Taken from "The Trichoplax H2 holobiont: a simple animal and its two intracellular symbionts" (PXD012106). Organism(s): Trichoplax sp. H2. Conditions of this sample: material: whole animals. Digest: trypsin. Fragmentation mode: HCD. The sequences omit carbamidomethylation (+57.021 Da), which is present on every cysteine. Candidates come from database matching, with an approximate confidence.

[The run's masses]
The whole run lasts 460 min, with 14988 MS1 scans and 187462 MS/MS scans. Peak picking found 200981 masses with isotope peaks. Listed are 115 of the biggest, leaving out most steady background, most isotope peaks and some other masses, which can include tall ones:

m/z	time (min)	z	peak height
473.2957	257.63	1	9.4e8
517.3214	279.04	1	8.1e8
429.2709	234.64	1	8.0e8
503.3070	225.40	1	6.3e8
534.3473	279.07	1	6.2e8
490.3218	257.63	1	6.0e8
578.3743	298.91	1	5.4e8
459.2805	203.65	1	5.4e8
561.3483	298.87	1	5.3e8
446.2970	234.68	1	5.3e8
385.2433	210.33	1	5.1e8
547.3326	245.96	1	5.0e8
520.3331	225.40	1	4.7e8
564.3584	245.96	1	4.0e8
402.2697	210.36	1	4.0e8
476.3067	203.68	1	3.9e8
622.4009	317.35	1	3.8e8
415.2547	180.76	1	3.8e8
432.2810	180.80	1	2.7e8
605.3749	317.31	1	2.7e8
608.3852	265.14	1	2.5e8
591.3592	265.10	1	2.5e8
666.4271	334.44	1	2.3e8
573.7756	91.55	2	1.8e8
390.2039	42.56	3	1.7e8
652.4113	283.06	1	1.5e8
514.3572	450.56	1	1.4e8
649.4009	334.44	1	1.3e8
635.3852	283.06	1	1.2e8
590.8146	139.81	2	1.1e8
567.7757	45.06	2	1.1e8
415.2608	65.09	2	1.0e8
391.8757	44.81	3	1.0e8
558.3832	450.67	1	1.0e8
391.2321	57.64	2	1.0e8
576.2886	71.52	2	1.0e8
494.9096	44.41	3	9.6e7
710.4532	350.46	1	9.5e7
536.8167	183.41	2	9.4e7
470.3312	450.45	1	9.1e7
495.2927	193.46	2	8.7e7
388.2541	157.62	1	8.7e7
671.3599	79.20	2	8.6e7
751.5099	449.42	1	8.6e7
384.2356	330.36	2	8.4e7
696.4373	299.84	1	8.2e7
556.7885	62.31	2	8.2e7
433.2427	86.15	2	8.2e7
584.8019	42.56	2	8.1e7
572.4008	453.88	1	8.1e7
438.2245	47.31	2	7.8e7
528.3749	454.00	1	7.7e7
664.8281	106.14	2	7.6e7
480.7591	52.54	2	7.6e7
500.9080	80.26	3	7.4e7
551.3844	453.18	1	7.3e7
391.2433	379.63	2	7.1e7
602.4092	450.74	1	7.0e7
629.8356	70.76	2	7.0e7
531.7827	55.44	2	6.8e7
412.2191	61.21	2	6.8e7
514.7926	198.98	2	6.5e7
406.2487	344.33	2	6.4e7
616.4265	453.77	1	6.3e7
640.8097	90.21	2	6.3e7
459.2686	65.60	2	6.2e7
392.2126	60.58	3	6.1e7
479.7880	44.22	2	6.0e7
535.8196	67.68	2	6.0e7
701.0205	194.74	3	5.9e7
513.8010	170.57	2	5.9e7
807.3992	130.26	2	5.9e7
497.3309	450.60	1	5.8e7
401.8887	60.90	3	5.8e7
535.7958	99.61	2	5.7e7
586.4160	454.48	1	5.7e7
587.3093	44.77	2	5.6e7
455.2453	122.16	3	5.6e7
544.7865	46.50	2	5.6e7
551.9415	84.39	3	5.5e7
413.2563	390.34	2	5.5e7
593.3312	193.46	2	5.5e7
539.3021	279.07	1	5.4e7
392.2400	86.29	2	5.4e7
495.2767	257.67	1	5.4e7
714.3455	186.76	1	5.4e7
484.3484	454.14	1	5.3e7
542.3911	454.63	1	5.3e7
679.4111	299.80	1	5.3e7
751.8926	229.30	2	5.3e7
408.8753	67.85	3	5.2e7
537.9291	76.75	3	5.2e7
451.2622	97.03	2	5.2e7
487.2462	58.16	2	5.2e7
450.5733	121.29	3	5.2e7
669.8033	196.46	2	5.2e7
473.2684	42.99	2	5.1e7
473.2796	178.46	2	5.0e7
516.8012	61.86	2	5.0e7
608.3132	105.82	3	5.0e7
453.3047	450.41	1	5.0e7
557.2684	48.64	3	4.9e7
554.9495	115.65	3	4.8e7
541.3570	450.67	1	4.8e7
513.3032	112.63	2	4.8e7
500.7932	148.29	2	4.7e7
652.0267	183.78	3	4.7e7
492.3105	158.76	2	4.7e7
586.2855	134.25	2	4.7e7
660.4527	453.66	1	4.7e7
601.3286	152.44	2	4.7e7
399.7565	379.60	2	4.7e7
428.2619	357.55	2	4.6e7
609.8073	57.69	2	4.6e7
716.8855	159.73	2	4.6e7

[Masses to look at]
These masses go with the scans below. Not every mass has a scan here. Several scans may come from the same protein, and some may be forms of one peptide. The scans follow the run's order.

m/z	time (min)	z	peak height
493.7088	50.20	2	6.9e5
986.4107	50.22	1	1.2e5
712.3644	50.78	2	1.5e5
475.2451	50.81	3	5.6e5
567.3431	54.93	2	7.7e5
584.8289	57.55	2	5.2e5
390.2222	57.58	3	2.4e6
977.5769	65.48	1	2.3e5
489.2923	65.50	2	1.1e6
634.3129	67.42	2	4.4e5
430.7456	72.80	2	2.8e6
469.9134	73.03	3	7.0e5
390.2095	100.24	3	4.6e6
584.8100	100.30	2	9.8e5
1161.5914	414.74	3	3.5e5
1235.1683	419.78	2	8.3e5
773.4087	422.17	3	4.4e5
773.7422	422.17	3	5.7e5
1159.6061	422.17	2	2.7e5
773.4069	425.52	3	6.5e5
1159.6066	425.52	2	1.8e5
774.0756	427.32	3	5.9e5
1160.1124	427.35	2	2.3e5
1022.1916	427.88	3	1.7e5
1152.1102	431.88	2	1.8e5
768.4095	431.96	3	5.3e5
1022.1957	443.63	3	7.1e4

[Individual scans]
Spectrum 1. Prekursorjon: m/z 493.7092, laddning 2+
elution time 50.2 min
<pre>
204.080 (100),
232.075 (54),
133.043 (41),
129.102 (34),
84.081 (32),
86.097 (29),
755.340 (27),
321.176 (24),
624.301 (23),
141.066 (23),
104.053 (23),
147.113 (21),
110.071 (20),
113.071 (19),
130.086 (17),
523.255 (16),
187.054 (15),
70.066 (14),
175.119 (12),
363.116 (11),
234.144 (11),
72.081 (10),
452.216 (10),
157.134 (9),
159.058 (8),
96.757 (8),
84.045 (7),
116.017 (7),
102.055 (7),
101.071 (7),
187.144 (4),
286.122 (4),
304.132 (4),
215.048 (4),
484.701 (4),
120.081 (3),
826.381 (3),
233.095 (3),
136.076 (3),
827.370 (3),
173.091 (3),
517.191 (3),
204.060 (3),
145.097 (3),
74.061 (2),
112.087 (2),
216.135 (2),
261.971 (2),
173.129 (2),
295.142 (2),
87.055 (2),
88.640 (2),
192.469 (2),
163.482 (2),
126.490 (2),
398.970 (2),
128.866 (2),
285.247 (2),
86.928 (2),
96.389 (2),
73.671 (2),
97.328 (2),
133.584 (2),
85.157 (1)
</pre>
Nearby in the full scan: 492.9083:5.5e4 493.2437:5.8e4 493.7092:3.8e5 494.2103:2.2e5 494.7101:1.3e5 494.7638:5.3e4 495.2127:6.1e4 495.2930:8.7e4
Assigned peaks: 74.061 Imm-T, 84.081 Imm-K-NH3, 104.053 Imm-M, 129.102 y1-H2O, 130.086 y1-NH3, 133.043 a1, 145.097 internal TA-CO, 147.113 y1, 173.091 internal TA, 204.080 a2, 216.135 y2-H2O, 232.075 b2, 233.095 internal MT, 234.144 y2, 286.122 internal AMT-H2O, 304.132 internal AMT, 321.176 y3, 363.116 b3, 452.216 y4, 484.701 precursor-H2O²⁺, 517.191 b5-H2O, 523.255 y5, 624.301 y6, 755.340 y7, 826.381 y8
First choice: CAMTAMSSK
Conf.: firm

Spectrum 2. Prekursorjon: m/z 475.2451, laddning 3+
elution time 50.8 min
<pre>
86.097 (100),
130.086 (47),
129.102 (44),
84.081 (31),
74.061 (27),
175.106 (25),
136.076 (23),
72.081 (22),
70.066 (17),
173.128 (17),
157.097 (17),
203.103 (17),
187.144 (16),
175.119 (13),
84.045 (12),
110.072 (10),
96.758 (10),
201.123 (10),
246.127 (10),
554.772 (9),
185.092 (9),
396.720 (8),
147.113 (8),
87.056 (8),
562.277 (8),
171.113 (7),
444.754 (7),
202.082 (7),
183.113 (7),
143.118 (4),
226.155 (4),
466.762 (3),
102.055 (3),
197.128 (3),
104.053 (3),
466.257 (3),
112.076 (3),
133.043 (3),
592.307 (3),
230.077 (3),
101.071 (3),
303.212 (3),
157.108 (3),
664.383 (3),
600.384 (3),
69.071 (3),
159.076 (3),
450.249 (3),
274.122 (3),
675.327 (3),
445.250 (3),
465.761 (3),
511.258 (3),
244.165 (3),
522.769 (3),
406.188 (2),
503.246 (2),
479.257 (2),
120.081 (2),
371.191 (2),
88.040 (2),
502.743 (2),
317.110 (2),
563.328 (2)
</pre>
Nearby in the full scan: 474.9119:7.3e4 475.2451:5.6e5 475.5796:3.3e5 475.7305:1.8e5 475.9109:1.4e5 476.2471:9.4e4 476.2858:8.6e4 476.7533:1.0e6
Assigned peaks: 74.061 a1, 84.081 Imm-K-NH3, 86.097 Imm-L/I, 87.056 Imm-N, 88.040 Imm-D, 104.053 Imm-M, 157.108 y1-H2O, 175.106 a2, 175.119 y1, 185.092 b2-H2O, 203.103 b2, 303.212 y2, 317.110 internal SND, 396.720 y7²⁺, 450.249 y3, 479.257 y9-CH4SO²⁺, 502.743 y9-NH3²⁺, 503.246 y9-NH3²⁺ iso1, 511.258 y9²⁺, 554.772 y10²⁺, 563.328 y4, 600.384 y5-CH4SO, 664.383 y5
First choice: TTISNDGATIM(+15.99)KR
Conf.: firm

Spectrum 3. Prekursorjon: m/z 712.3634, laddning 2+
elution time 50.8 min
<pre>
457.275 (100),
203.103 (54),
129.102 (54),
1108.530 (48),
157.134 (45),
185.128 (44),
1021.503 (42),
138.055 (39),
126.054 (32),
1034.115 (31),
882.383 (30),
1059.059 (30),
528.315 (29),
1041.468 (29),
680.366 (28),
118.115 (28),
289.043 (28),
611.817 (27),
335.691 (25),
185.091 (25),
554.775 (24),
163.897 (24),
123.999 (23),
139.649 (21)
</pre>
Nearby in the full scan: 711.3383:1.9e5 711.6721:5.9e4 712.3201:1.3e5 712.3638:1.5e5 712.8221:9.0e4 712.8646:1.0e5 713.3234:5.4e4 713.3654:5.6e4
Assigned peaks: 185.091 b2-H2O, 203.103 b2, 554.775 y10²⁺, 680.366 precursor-CH4SO²⁺, 1021.503 y9, 1108.530 y10
First choice: TTISNDGATIM(+15.99)KR
Conf.: good

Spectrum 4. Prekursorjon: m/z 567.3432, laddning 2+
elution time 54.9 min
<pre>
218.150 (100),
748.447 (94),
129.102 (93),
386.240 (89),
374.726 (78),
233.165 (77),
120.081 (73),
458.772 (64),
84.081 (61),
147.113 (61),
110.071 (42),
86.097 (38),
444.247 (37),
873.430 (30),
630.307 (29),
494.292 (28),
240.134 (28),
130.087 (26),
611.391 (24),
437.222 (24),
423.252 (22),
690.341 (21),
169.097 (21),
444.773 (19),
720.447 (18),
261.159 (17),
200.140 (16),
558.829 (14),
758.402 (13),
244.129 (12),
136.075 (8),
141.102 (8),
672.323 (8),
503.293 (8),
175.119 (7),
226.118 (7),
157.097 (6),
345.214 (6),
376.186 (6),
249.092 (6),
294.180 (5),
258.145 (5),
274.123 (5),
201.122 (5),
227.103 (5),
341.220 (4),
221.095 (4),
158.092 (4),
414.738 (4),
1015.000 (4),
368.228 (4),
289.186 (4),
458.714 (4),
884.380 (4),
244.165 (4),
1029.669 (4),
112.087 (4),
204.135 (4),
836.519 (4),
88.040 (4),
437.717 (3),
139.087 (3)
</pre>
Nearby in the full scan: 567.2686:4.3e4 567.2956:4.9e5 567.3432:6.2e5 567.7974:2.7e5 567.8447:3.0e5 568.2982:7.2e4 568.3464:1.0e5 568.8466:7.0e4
Assigned peaks: 84.081 Imm-K-NH3, 86.097 Imm-L/I, 110.071 Imm-H, 112.087 Imm-R-NH3, 129.102 y1-H2O, 130.087 y1-NH3, 141.102 internal PA-CO, 147.113 y1, 169.097 internal PA, 200.140 y2-H2O, 201.122 y2-NH3, 218.150 y2, 240.134 internal PAA, 289.186 y3, 368.228 y7²⁺, 374.726 b6²⁺, 386.240 y4, 414.738 b7-NH3²⁺, 423.252 b7²⁺, 458.772 b8²⁺, 494.292 b9²⁺, 558.829 precursor-NH3²⁺, 611.391 b5, 720.447 a6, 748.447 b6
First choice: RLEIVHPAAK
Conf.: fair
Further peaks fit a co-eluting peptide: FLDKGEPEAK [z=2] - 261.159 b2, 376.186 b3, 444.247 y4, 630.307 y6, 690.341 b6, 758.402 y7, 873.430 y8

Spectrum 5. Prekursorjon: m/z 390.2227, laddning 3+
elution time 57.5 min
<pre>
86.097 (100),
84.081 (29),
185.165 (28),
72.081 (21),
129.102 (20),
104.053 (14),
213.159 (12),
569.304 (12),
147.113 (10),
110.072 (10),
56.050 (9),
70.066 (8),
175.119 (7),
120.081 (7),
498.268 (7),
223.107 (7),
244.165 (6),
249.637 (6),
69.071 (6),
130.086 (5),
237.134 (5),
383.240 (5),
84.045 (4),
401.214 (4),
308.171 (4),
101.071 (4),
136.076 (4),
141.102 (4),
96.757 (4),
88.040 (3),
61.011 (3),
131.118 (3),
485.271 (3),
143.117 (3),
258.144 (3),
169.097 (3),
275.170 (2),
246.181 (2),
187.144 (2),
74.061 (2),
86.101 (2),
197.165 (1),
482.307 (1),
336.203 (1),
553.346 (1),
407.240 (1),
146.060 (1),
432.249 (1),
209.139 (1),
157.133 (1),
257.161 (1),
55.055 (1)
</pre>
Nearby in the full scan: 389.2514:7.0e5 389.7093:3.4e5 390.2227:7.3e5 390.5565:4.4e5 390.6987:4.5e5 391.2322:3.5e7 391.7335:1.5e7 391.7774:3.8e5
Assigned peaks: 72.081 Imm-V, 74.061 y1²⁺, 84.045 Imm-Q-NH3, 84.081 Imm-K-NH3, 86.097 Imm-L/I, 88.040 Imm-D, 101.071 Imm-Q, 104.053 Imm-M, 110.072 Imm-H, 129.102 y1-H2O, 130.086 y1-NH3, 147.113 y1, 209.139 internal VH-CO, 237.134 internal VH, 246.181 y2, 308.171 internal AVH, 336.203 internal VHV, 383.240 y3, 407.240 internal AVHV, 482.307 y4, 485.271 b4, 553.346 y5
First choice: KIQDMAVHVK
Conf.: firm

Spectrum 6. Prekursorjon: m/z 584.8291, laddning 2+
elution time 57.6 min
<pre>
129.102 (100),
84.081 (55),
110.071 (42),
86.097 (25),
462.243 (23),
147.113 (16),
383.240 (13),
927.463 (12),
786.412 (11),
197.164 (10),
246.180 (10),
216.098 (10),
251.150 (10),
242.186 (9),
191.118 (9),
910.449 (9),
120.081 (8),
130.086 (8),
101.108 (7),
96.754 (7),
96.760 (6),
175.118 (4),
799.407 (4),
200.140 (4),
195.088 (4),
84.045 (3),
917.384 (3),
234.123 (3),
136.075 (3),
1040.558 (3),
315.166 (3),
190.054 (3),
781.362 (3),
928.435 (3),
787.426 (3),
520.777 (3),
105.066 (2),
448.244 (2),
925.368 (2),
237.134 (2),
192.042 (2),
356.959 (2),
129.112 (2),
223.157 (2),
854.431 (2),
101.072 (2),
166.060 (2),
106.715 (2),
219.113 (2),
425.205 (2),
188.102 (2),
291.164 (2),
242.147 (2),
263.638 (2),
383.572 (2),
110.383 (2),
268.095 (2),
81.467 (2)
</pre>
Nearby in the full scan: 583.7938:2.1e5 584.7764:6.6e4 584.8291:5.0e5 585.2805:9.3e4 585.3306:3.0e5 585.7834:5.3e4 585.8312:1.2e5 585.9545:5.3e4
The same neutral mass as scan 5, in a different charge state and at about the same time. Shared peaks include scan 5's y1, y2 and y3.
Assigned peaks: 84.045 Imm-Q-NH3, 84.081 Imm-K-NH3, 86.097 Imm-L/I, 101.072 Imm-Q, 101.108 a1, 110.071 Imm-H, 129.102 y1-H2O, 130.086 y1-NH3, 147.113 y1, 242.186 b2, 246.180 y2, 383.240 y3, 462.243 b8²⁺, 520.777 y9²⁺, 786.412 b7, 799.407 y7, 910.449 y8-NH3, 927.463 y8, 1040.558 y9
First choice: KIQDMAVHVK
Conf.: firm

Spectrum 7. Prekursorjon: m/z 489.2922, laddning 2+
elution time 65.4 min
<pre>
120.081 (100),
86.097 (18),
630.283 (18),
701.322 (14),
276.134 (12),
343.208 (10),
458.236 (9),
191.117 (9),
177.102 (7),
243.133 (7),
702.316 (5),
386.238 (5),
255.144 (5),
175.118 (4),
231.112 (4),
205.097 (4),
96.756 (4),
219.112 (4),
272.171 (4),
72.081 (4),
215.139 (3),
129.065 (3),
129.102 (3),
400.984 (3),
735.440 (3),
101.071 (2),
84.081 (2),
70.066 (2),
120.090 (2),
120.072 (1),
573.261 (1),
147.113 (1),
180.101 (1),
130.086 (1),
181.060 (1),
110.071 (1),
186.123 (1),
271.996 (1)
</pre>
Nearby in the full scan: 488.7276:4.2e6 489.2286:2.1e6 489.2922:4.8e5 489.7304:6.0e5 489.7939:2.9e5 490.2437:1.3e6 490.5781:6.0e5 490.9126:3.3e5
Assigned peaks: 70.066 Imm-P, 72.081 Imm-V, 84.081 Imm-K-NH3, 86.097 Imm-L/I, 110.071 Imm-H, 129.102 y1-H2O, 130.086 y1-NH3, 147.113 y1, 215.139 a2, 243.133 b2, 386.238 y4, 735.440 y7
First choice: LEIVHPAAK
Conf.: good

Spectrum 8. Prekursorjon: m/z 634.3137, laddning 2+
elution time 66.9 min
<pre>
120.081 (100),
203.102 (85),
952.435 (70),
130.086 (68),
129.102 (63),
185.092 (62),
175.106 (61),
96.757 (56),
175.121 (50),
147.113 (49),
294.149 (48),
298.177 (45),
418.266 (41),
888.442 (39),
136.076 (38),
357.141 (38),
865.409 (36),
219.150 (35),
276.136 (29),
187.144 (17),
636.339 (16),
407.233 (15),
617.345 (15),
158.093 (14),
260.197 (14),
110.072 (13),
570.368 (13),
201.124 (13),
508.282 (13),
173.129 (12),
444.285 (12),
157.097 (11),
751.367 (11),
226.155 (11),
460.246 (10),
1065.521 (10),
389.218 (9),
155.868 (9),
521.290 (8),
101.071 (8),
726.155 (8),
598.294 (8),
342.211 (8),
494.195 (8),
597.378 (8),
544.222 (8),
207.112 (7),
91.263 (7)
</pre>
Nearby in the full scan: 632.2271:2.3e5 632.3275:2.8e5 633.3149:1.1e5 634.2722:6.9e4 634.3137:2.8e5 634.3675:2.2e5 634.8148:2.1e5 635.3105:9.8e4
Relative to scan 3, the neutral mass is about 156.10 Da lighter. Shared peaks include scan 3's b2. Moved by the same mass: that scan's y9 to 865.409 (y8 here), y10 to 952.435 (y9 here).
Assigned peaks: 129.102 y1-H2O, 130.086 y1-NH3, 147.113 y1, 173.129 internal IS-CO, 175.106 a2, 185.092 b2-H2O, 201.124 internal IS, 203.102 b2, 276.136 y2-H2O, 294.149 y2, 298.177 b3-H2O, 407.233 y3, 444.285 y4-CH4SO, 508.282 y4, 636.339 y6, 751.367 y7, 865.409 y8, 888.442 y9-CH4SO, 952.435 y9, 1065.521 y10
First choice: TTISNDGATIM(+15.99)K
Conf.: firm

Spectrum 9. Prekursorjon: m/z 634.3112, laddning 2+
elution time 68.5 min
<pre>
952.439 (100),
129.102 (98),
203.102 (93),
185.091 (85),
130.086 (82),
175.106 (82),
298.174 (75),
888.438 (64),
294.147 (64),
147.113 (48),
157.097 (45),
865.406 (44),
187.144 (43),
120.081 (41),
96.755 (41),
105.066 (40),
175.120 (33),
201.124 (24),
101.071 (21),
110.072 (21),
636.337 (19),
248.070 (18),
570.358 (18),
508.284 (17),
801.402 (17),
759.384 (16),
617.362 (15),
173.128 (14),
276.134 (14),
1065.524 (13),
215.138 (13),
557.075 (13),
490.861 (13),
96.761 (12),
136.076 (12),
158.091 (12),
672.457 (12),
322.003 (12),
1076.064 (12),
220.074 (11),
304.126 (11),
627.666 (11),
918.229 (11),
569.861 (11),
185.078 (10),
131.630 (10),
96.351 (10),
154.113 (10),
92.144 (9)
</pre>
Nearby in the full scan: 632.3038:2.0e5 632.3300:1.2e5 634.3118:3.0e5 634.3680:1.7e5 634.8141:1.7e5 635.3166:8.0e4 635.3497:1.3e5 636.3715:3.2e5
Same precursor as scan 8, but 2 min later. Shared peaks include that scan's b2, y1, y2, y4, y6, y8, y9 and y10.
Assigned peaks: 129.102 y1-H2O, 130.086 y1-NH3, 147.113 y1, 173.128 internal IS-CO, 175.106 a2, 185.091 b2-H2O, 187.144 internal TI-CO, 201.124 internal IS, 203.102 b2, 215.138 internal TI, 294.147 y2, 298.174 b3-H2O, 508.284 y4, 636.337 y6, 865.406 y8, 888.438 y9-CH4SO, 952.439 y9, 1065.524 y10
First choice: TTISNDGATIM(+15.99)K
Conf.: firm

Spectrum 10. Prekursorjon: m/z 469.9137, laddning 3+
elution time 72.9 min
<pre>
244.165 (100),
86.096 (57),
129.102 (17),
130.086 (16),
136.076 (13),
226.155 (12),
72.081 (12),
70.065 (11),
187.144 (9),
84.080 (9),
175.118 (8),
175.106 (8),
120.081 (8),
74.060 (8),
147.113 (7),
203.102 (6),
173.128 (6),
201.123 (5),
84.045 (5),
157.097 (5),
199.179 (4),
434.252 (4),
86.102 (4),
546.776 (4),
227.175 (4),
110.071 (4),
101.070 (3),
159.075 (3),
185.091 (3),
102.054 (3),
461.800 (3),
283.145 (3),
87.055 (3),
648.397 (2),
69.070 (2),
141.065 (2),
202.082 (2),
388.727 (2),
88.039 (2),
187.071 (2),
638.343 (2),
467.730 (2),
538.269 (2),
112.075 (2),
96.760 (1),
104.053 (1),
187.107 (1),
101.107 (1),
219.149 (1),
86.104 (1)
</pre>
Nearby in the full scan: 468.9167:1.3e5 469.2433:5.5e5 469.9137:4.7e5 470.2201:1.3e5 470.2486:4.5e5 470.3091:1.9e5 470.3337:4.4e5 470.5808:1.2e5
Compared with scan 2, the neutral mass is about 15.99 Da lighter. Recurring here: scan 2's b2 and y1. Shifted by that mass, divided by the ion's charge: that scan's y3 to 434.252, y7²⁺ to 388.727, y10²⁺ to 546.776.
Assigned peaks: 74.060 a1, 84.080 Imm-K-NH3, 86.096 Imm-L/I, 87.055 Imm-N, 88.039 Imm-D, 101.107 Imm-K, 104.053 Imm-M, 175.106 a2, 175.118 y1, 185.091 b2-H2O, 203.102 b2, 388.727 y7²⁺, 434.252 y3, 538.269 y10-NH3²⁺, 546.776 y10²⁺
First choice: TTISNDGATIMKR
Conf.: firm

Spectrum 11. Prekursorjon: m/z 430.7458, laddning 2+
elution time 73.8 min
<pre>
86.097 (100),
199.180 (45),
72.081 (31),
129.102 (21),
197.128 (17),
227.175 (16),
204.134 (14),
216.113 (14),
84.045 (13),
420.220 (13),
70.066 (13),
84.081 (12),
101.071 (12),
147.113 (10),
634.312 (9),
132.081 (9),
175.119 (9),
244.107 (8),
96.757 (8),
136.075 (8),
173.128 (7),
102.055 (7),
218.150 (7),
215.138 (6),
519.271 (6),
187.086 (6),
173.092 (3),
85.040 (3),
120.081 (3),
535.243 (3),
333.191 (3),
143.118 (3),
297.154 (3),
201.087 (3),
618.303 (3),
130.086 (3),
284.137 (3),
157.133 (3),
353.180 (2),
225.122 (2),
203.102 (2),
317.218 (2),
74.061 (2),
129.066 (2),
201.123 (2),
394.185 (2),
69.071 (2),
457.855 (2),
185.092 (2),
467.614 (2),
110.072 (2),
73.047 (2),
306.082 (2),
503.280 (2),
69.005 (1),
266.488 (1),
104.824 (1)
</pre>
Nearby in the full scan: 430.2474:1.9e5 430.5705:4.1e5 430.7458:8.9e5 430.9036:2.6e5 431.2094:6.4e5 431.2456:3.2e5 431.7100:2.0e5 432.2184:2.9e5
Assigned peaks: 72.081 Imm-V, 74.061 Imm-T, 86.097 Imm-L/I, 175.119 y1, 199.180 a2, 227.175 b2, 333.191 y3, 420.220 y4, 535.243 y5, 634.312 y6
First choice: LIVDSTGR
Conf.: firm

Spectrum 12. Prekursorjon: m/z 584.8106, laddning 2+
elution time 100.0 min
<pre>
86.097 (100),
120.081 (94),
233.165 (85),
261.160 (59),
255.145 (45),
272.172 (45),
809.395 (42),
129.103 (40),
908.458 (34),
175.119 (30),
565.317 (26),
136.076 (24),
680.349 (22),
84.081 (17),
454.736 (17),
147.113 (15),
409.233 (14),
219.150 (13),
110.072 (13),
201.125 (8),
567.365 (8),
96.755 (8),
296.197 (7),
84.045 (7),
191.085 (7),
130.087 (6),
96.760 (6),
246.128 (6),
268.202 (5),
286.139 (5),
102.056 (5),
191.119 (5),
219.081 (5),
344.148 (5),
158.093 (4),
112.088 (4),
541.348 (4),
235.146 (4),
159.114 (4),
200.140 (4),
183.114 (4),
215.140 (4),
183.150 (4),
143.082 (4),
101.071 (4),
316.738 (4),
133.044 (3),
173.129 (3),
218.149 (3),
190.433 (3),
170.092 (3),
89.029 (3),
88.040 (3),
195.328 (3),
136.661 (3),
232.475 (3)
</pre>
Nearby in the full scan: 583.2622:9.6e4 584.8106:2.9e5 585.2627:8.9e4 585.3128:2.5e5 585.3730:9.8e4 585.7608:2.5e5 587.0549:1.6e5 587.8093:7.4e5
Assigned peaks: 84.045 Imm-E-H2O, 86.097 Imm-L/I, 88.040 Imm-D, 102.056 Imm-E, 110.072 Imm-H, 112.088 Imm-R-NH3, 120.081 Imm-F, 158.093 y1-NH3, 175.119 y1, 233.165 a2, 255.145 y2-NH3, 261.160 b2, 272.172 y2, 344.148 internal VED, 409.233 y3, 454.736 y8²⁺, 565.317 y5, 680.349 y6, 809.395 y7, 908.458 y8
First choice: LFVEDGVHPR
Conf.: firm

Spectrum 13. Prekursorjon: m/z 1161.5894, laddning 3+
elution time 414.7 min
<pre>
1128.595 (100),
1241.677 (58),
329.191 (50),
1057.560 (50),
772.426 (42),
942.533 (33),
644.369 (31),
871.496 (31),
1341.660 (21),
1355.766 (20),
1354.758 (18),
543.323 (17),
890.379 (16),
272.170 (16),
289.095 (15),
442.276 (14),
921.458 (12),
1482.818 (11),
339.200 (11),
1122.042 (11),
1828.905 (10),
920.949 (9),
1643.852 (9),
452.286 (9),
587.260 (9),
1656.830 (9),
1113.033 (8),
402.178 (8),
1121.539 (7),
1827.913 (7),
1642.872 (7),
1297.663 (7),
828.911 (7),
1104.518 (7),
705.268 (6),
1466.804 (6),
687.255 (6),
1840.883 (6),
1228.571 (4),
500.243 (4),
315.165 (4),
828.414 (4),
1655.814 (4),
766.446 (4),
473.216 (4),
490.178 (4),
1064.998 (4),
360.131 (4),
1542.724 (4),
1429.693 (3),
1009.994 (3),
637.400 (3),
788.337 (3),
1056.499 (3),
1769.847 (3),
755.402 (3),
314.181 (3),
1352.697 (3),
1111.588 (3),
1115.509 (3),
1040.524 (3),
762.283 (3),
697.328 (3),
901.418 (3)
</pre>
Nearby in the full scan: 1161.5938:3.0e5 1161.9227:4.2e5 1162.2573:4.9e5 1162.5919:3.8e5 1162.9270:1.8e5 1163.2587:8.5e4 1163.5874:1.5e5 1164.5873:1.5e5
Assigned peaks: 272.170 y2, 289.095 internal CQ, 314.181 internal QGK, 315.165 internal ISN, 329.191 y3, 339.200 internal PQL, 360.131 internal ACQ, 402.178 internal CQL, 442.276 y4, 452.286 internal PQLI, 473.216 internal ACQL, 490.178 b5, 543.323 y5, 644.369 y6, 687.255 b7-H2O, 705.268 b7, 755.402 y7-NH3, 762.283 b8, 772.426 y7, 828.414 b16²⁺, 828.911 b16²⁺ iso1, 871.496 y8, 890.379 b9, 920.949 b18²⁺, 921.458 b18²⁺ iso1, 942.533 y9, 1040.524 y10-NH3, 1057.560 y10, 1064.998 b20²⁺, 1113.033 b21-NH3²⁺, 1121.539 b21²⁺, 1122.042 b21²⁺ iso1, 1128.595 y11, 1228.571 b12, 1241.677 y12, 1341.660 b13, 1354.758 y13, 1355.766 y13 iso1, 1482.818 y14, 1542.724 b15, 1642.872 y15, 1655.814 b16, 1769.847 b17, 1827.913 y17, 1828.905 y17 iso1, 1840.883 b18
First choice: DGTDTSQGKPQLISNINACQLIADAVQTTLGPR
Conf.: firm

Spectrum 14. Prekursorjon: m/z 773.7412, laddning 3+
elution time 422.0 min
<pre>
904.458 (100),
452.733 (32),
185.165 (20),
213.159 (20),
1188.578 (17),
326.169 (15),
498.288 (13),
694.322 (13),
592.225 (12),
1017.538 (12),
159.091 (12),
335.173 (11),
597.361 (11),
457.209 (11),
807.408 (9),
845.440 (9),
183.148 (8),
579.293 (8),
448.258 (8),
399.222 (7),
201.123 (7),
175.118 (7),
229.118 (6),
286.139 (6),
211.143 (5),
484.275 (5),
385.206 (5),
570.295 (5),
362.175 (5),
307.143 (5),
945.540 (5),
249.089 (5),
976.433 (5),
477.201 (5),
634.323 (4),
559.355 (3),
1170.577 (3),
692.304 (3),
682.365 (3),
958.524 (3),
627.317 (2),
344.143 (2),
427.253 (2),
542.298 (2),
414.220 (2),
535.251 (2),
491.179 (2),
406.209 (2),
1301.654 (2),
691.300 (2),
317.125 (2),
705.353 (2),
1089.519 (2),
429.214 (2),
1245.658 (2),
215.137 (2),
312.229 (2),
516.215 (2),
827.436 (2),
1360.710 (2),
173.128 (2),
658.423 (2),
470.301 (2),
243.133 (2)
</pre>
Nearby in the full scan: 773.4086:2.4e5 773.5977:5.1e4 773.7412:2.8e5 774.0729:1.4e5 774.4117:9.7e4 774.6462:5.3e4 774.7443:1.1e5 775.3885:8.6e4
Assigned peaks: 173.128 internal VT-CO, 183.148 internal LP-CO, 185.165 a2, 201.123 internal VT, 211.143 internal LP, 213.159 b2, 229.118 internal LD, 249.089 internal TM(+15.99), 286.139 internal VDA, 312.229 b3, 326.169 internal PLD, 335.173 y3, 344.143 internal LDD, 362.175 internal TM(+15.99)L, 385.206 internal VVDA, 427.253 b4, 448.258 y4, 452.733 y8²⁺, 457.209 internal PLDM, 477.201 internal TM(+15.99)LD, 491.179 internal M(+15.99)LDD, 498.288 b5, 570.295 internal PLDMI, 579.293 y5, 597.361 b6, 627.317 internal PLDMIG, 694.322 y6, 807.408 y7, 827.436 b8-H2O, 845.440 b8, 904.458 y8, 958.524 b9, 1017.538 y9, 1170.577 b11-H2O, 1188.578 b11, 1245.658 y11, 1301.654 b12
First choice: IVVDAVTM(+15.99)LDDLLPLDMIGMK at M+1
Conf.: firm

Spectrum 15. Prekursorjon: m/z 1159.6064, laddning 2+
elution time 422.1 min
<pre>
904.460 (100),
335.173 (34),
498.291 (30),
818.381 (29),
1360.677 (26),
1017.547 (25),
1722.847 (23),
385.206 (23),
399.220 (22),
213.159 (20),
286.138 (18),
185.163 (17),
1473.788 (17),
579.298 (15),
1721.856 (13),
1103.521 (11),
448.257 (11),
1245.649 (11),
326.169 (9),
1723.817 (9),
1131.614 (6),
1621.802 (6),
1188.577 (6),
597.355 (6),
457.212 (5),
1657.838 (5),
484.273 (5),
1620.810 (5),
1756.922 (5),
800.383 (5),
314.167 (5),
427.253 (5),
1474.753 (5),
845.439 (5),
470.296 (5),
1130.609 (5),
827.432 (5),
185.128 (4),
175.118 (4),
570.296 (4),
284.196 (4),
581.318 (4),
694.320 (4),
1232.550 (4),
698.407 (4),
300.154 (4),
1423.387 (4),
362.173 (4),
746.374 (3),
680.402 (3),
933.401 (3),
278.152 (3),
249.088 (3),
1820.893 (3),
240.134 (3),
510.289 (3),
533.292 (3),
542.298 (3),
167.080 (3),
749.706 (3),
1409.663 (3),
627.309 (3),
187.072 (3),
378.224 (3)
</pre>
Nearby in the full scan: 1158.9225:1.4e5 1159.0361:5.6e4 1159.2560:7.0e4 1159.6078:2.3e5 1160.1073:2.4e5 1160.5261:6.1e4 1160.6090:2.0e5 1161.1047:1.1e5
Assigned peaks: 185.163 a2, 187.072 internal DA, 213.159 b2, 249.088 internal TM(+15.99), 278.152 y2, 286.138 internal VDA, 314.167 internal VVD, 326.169 internal PLD, 335.173 y3, 362.173 internal TM(+15.99)L, 385.206 internal VVDA, 427.253 b4, 448.257 y4, 457.212 internal PLDM, 470.296 a5, 498.291 b5, 570.296 internal PLDMI, 579.298 y5, 597.355 b6, 680.402 b7-H2O, 694.320 y6, 698.407 b7, 827.432 b8-H2O, 845.439 b8, 904.460 y8, 1017.547 y9, 1188.577 b11, 1245.649 y11, 1360.677 y12, 1620.810 y14, 1621.802 y14 iso1, 1657.838 y15-CH4SO, 1721.856 y15, 1722.847 y15 iso1, 1756.922 y16-CH4SO, 1820.893 y16
First choice: IVVDAVTM(+15.99)LDDLLPLDMIGMK
Conf.: firm

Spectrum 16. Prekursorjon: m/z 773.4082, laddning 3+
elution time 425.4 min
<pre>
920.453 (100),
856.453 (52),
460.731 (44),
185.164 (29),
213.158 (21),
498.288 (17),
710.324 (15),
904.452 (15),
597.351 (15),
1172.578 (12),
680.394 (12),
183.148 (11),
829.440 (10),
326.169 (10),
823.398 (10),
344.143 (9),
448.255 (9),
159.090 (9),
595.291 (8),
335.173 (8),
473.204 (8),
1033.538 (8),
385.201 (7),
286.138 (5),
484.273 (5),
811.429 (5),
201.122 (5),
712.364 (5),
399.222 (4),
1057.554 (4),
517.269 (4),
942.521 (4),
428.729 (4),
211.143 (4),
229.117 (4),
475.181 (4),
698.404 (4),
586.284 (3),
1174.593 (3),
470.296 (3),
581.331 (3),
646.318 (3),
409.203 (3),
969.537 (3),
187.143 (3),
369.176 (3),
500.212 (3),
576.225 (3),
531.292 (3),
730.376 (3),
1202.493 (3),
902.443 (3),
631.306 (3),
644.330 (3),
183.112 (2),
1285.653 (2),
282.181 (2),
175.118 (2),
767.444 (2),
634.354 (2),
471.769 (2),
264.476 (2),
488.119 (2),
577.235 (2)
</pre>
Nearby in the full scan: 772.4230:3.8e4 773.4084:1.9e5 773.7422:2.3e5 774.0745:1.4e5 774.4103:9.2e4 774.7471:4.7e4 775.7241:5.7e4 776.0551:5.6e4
The same neutral mass as scan 15, in a different charge state, but 3 min later. A modification may sit on another residue here, which would move the fragments between the two sites. Shared peaks include scan 15's b2, b5, b6, b7, y3 and y4.
Assigned peaks: 183.112 internal VT-H2O, 183.148 internal LP-CO, 185.164 a2, 201.122 internal VT, 211.143 internal LP, 213.158 b2, 229.117 internal LD, 286.138 internal VDA, 326.169 internal PLD, 335.173 y3, 344.143 internal LDD, 428.729 y8-CH4SO²⁺, 448.255 y4, 460.731 y8²⁺, 470.296 a5, 473.204 internal PLDM(+15.99), 475.181 internal MLDD, 498.288 b5, 517.269 y9²⁺, 531.292 y5-CH4SO, 586.284 internal PLDM(+15.99)I, 595.291 y5, 597.351 b6, 646.318 y6-CH4SO, 680.394 b7-H2O, 698.404 b7, 710.324 y6, 811.429 b8-H2O, 823.398 y7, 829.440 b8, 856.453 y8-CH4SO, 902.443 y8-H2O, 920.453 y8, 942.521 b9, 969.537 y9-CH4SO, 1033.538 y9, 1057.554 b10, 1172.578 b11, 1285.653 b12
First choice: IVVDAVTMLDDLLPLDM(+15.99)IGMK
Conf.: firm

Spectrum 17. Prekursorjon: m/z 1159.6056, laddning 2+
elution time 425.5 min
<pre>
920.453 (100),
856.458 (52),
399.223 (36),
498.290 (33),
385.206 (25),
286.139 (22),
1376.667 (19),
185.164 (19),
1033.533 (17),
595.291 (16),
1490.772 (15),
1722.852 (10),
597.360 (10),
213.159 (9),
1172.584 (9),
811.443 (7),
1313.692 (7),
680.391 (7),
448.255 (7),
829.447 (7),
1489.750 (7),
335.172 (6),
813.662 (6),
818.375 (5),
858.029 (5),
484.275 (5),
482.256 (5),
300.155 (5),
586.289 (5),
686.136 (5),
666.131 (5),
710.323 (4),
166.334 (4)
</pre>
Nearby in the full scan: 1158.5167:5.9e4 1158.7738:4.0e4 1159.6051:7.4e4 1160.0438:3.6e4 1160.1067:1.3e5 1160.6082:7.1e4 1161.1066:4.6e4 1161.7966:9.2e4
The same precursor as scan 15, but 3 min later. A modification may sit on another residue here, which would move the fragments between the two sites. Shared peaks include that scan's b2, b5, b6, y3 and y4.
Assigned peaks: 185.164 a2, 213.159 b2, 286.139 internal VDA, 335.172 y3, 385.206 internal VVDA, 448.255 y4, 498.290 b5, 586.289 internal PLDM(+15.99)I, 595.291 y5, 597.360 b6, 680.391 b7-H2O, 710.323 y6, 811.443 b8-H2O, 829.447 b8, 856.458 y8-CH4SO, 920.453 y8, 1033.533 y9, 1172.584 b11, 1376.667 y12, 1489.750 y13
First choice: IVVDAVTMLDDLLPLDM(+15.99)IGMK
Conf.: firm

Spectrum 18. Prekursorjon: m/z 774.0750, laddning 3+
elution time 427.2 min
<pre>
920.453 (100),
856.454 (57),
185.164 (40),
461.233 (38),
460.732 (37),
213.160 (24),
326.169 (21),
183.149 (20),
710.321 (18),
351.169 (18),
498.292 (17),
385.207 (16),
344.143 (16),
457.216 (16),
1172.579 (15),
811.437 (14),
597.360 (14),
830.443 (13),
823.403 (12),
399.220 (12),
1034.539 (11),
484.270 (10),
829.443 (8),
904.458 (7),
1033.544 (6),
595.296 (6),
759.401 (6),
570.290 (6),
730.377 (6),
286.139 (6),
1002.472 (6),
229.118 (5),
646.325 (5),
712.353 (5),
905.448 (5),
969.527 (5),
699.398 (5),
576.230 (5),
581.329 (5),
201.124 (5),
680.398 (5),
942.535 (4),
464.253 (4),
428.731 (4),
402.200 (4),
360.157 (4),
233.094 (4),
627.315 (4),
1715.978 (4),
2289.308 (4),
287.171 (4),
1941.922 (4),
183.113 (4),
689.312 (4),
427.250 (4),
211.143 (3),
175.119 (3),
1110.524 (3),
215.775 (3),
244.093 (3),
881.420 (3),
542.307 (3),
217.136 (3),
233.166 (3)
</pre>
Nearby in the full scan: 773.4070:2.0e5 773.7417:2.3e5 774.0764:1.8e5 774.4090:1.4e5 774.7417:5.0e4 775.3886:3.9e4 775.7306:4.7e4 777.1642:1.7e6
Assigned peaks: 183.113 internal VT-H2O, 183.149 internal LP-CO, 185.164 a2, 201.124 internal VT, 211.143 internal LP, 213.160 b2, 229.118 internal LD, 233.094 internal TM, 286.139 internal VDA, 287.171 y3-CH4SO, 326.169 internal PLD, 344.143 internal LDD, 351.169 y3, 360.157 internal MLD, 385.207 internal VVDA, 427.250 b4, 428.731 y8-CH4SO²⁺, 460.732 y8²⁺, 461.233 y8²⁺ iso1, 464.253 y4, 498.292 b5, 595.296 y5, 597.360 b6, 627.315 internal PLDMIG, 646.325 y6-CH4SO, 680.398 b7-H2O, 710.321 y6, 759.401 y7-CH4SO, 811.437 b8-H2O, 823.403 y7, 829.443 b8, 830.443 b8 iso1, 856.454 y8-CH4SO, 920.453 y8, 942.535 b9, 1033.544 y9, 1034.539 y9 iso1, 1172.579 b11
First choice: IVVDAVTMLDDLLPLDMIGM(+15.99)K at M+2
Conf.: firm

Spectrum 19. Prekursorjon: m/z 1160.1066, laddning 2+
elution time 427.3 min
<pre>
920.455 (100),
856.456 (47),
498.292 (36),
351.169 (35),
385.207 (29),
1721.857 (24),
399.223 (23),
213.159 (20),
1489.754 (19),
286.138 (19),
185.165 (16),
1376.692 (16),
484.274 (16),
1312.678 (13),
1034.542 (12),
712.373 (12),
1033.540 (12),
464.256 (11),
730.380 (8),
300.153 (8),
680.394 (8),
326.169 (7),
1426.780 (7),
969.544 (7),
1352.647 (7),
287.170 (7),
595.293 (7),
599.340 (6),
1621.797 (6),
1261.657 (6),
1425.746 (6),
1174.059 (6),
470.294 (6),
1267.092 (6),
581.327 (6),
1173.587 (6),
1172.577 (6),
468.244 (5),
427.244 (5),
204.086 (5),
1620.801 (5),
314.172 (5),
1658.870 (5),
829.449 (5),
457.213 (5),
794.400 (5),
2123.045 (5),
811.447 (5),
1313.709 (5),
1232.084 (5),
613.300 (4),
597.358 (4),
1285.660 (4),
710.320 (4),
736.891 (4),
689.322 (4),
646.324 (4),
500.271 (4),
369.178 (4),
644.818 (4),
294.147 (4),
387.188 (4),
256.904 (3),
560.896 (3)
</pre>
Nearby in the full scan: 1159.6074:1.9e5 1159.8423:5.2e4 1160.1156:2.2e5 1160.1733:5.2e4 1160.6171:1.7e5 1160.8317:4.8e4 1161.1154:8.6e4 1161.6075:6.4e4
Assigned peaks: 185.165 a2, 213.159 b2, 286.138 internal VDA, 287.170 y3-CH4SO, 294.147 y2, 314.172 internal VVD, 326.169 internal PLD, 351.169 y3, 385.207 internal VVDA, 387.188 internal DAVT, 457.213 internal PLDM, 464.256 y4, 470.294 a5, 498.292 b5, 595.293 y5, 597.358 b6, 646.324 y6-CH4SO, 680.394 b7-H2O, 710.320 y6, 811.447 b8-H2O, 829.449 b8, 856.456 y8-CH4SO, 920.455 y8, 969.544 y9-CH4SO, 1033.540 y9, 1034.542 y9 iso1, 1172.577 b11, 1173.587 b11 iso1, 1261.657 y11, 1285.660 b12, 1312.678 y12-CH4SO, 1376.692 y12, 1489.754 y13, 1620.801 y14, 1621.797 y14 iso1, 1721.857 y15
First choice: IVVDAVTMLDDLLPLDMIGM(+15.99)K at M+1
Conf.: firm

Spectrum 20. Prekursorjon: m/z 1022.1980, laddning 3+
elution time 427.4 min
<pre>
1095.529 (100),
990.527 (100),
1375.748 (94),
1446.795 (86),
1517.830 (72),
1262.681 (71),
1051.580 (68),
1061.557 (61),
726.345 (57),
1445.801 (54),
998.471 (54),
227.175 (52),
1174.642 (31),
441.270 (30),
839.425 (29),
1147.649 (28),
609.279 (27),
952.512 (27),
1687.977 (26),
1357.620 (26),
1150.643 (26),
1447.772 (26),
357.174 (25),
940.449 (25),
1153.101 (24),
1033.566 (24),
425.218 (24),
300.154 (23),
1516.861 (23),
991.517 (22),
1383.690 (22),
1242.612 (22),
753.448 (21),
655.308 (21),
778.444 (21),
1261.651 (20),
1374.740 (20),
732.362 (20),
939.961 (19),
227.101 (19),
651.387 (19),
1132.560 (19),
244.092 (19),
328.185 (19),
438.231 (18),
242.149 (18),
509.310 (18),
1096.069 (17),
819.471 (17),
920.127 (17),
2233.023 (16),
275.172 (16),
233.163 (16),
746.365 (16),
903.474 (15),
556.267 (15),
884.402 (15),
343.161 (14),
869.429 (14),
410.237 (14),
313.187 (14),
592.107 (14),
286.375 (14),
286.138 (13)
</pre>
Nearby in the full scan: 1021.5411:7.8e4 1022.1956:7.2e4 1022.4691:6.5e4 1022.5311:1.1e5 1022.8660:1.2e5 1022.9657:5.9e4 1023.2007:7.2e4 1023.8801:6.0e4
Assigned peaks: 227.175 b2, 286.138 internal EVG, 300.154 internal DIA, 313.187 internal IAQ, 328.185 internal LVD, 357.174 internal AEVG, 425.218 y3, 441.270 b4, 655.308 y5, 726.345 y6, 753.448 b7, 839.425 y7, 952.512 y8, 991.517 y19²⁺, 1033.566 y9-H2O, 1051.580 y9, 1150.643 y10
First choice: ILVDIAQSQDAEVGDGTTTVVLLATEFMK
Conf.: good

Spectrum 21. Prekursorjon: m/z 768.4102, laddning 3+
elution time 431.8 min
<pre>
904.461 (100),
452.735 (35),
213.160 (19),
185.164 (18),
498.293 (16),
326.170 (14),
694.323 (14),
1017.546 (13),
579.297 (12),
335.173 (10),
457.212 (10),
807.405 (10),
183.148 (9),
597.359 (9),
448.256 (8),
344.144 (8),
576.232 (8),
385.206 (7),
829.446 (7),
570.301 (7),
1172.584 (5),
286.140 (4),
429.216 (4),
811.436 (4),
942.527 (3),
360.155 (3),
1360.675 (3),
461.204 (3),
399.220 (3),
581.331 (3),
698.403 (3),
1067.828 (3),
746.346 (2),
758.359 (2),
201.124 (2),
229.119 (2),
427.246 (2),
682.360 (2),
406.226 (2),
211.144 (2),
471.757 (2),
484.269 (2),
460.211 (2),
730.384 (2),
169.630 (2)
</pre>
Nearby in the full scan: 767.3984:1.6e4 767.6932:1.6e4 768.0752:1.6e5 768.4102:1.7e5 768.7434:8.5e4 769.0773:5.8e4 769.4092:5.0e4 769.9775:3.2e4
Assigned peaks: 183.148 internal LP-CO, 185.164 a2, 201.124 internal VT, 211.144 internal LP, 213.160 b2, 229.119 internal LD, 286.140 internal VDA, 326.170 internal PLD, 335.173 y3, 344.144 internal LDD, 360.155 internal MLD, 385.206 internal VVDA, 448.256 y4, 452.735 y8²⁺, 457.212 internal PLDM, 461.204 internal TMLD, 498.293 b5, 579.297 y5, 597.359 b6, 694.323 y6, 698.403 b7, 807.405 y7, 811.436 b8-H2O, 829.446 b8, 904.461 y8, 942.527 b9, 1017.546 y9, 1172.584 b11, 1360.675 y12
First choice: IVVDAVTMLDDLLPLDMIGMK at M+1
Conf.: firm

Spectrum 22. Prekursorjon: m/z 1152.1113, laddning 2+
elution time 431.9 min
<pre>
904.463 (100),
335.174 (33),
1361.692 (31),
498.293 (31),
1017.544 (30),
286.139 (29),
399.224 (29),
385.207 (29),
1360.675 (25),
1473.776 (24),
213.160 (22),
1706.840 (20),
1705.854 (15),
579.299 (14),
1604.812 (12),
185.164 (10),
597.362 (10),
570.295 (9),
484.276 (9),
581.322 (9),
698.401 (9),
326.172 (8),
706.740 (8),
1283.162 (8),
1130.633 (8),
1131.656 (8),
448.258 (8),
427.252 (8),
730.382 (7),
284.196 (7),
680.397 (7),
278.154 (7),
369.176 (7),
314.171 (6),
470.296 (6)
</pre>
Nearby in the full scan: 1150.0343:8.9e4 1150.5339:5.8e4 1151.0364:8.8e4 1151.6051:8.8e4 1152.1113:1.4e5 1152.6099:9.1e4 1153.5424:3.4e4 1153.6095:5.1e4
Assigned peaks: 185.164 a2, 213.160 b2, 278.154 y2, 286.139 internal VDA, 314.171 internal VVD, 326.172 internal PLD, 335.174 y3, 385.207 internal VVDA, 427.252 b4, 448.258 y4, 470.296 a5, 498.293 b5, 570.295 internal PLDMI, 579.299 y5, 597.362 b6, 680.397 b7-H2O, 698.401 b7, 904.463 y8, 1017.544 y9, 1130.633 y10, 1360.675 y12, 1473.776 y13, 1604.812 y14, 1705.854 y15
First choice: IVVDAVTMLDDLLPLDMIGMK at M+1
Conf.: firm

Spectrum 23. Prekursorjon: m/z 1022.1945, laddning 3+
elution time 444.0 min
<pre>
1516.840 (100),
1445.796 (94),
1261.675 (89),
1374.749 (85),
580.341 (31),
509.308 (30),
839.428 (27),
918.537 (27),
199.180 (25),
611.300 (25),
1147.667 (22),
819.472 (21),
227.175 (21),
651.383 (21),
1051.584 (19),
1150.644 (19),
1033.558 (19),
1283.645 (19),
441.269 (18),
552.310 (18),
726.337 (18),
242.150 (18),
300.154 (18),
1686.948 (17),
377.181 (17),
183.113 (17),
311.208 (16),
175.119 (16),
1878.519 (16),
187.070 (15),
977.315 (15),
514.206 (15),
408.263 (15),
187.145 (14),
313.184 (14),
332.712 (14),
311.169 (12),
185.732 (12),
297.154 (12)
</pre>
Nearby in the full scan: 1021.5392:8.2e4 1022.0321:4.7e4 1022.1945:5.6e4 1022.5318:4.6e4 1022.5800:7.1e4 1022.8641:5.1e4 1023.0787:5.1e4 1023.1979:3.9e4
Same precursor as scan 20, but 17 min later. The peaks in common include that scan's b2, b4, y6, y7, y9 and y10.
Assigned peaks: 199.180 a2, 227.175 b2, 441.269 b4, 726.337 y6, 839.428 y7, 1033.558 y9-H2O, 1051.584 y9, 1150.644 y10, 1283.645 b12
First choice: ILVDIAQSQDAEVGDGTTTVVLLATEFMK
Conf.: good
Further peaks fit a co-eluting peptide: VGTVGLAAIDLDVGEVLVFR [z=2] - 175.119 y1, 819.472 y7, 918.537 y8, 1261.675 y11, 1374.749 y12, 1445.796 y13, 1516.840 y14

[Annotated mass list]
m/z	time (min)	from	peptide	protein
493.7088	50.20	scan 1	CAMTAMSSK	T-complex protein 1 subunit eta (B3SBX6)
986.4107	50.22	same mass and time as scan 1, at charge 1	CAMTAMSSK	T-complex protein 1 subunit eta (B3SBX6)
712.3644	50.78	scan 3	TTISNDGATIM(+15.99)KR	T-complex protein 1 subunit eta (B3SBX6)
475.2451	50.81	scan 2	TTISNDGATIM(+15.99)KR	T-complex protein 1 subunit eta (B3SBX6)
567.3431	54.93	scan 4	RLEIVHPAAK (uncertain)	T-complex protein 1 subunit eta (B3SBX6), if the peptide is right
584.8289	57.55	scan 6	KIQDMAVHVK	T-complex protein 1 subunit eta (B3SBX6)
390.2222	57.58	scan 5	KIQDMAVHVK	T-complex protein 1 subunit eta (B3SBX6)
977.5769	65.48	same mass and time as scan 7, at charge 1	LEIVHPAAK	T-complex protein 1 subunit eta (B3SBX6)
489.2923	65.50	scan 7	LEIVHPAAK	T-complex protein 1 subunit eta (B3SBX6)
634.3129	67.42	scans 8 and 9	TTISNDGATIM(+15.99)K	T-complex protein 1 subunit eta (B3SBX6)
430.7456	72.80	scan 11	LIVDSTGR	T-complex protein 1 subunit eta (B3SBX6)
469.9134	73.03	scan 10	TTISNDGATIMKR	T-complex protein 1 subunit eta (B3SBX6)
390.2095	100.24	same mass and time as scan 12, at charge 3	LFVEDGVHPR	T-complex protein 1 subunit eta (B3SBX6)
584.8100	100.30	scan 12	LFVEDGVHPR	T-complex protein 1 subunit eta (B3SBX6)
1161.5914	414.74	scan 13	DGTDTSQGKPQLISNINACQLIADAVQTTLGPR	T-complex protein 1 subunit eta (B3SBX6)
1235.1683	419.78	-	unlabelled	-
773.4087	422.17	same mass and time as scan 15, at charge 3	IVVDAVTM(+15.99)LDDLLPLDMIGMK	T-complex protein 1 subunit eta (B3SBX6)
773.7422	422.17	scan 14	IVVDAVTM(+15.99)LDDLLPLDMIGMK at M+1	T-complex protein 1 subunit eta (B3SBX6)
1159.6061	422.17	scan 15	IVVDAVTM(+15.99)LDDLLPLDMIGMK	T-complex protein 1 subunit eta (B3SBX6)
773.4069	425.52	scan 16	IVVDAVTMLDDLLPLDM(+15.99)IGMK	T-complex protein 1 subunit eta (B3SBX6)
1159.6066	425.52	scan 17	IVVDAVTMLDDLLPLDM(+15.99)IGMK	T-complex protein 1 subunit eta (B3SBX6)
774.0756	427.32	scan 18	IVVDAVTMLDDLLPLDMIGM(+15.99)K at M+2	T-complex protein 1 subunit eta (B3SBX6)
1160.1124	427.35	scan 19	IVVDAVTMLDDLLPLDMIGM(+15.99)K at M+1	T-complex protein 1 subunit eta (B3SBX6)
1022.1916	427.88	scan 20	ILVDIAQSQDAEVGDGTTTVVLLATEFMK	T-complex protein 1 subunit eta (B3SBX6)
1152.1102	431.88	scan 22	IVVDAVTMLDDLLPLDMIGMK at M+1	T-complex protein 1 subunit eta (B3SBX6)
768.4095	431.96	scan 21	IVVDAVTMLDDLLPLDMIGMK at M+1	T-complex protein 1 subunit eta (B3SBX6)
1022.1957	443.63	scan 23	ILVDIAQSQDAEVGDGTTTVVLLATEFMK	T-complex protein 1 subunit eta (B3SBX6)

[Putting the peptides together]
- Scans 1, 2, 3, 5, 6, 7, 8, 9, 10, 11, 12, 13, 14, 15, 16, 17, 18, 19, 20, 21, 22 and 23: 10 peptides of T-complex protein 1 subunit eta (TRIADDRAFT_51102, B3SBX6, Trichoplax adhaerens). These scans cover residues 15-47, 52-110, 114-123, 139-148, 162-170 and 182-202 of its 555 residues. Scan 4 may belong here too.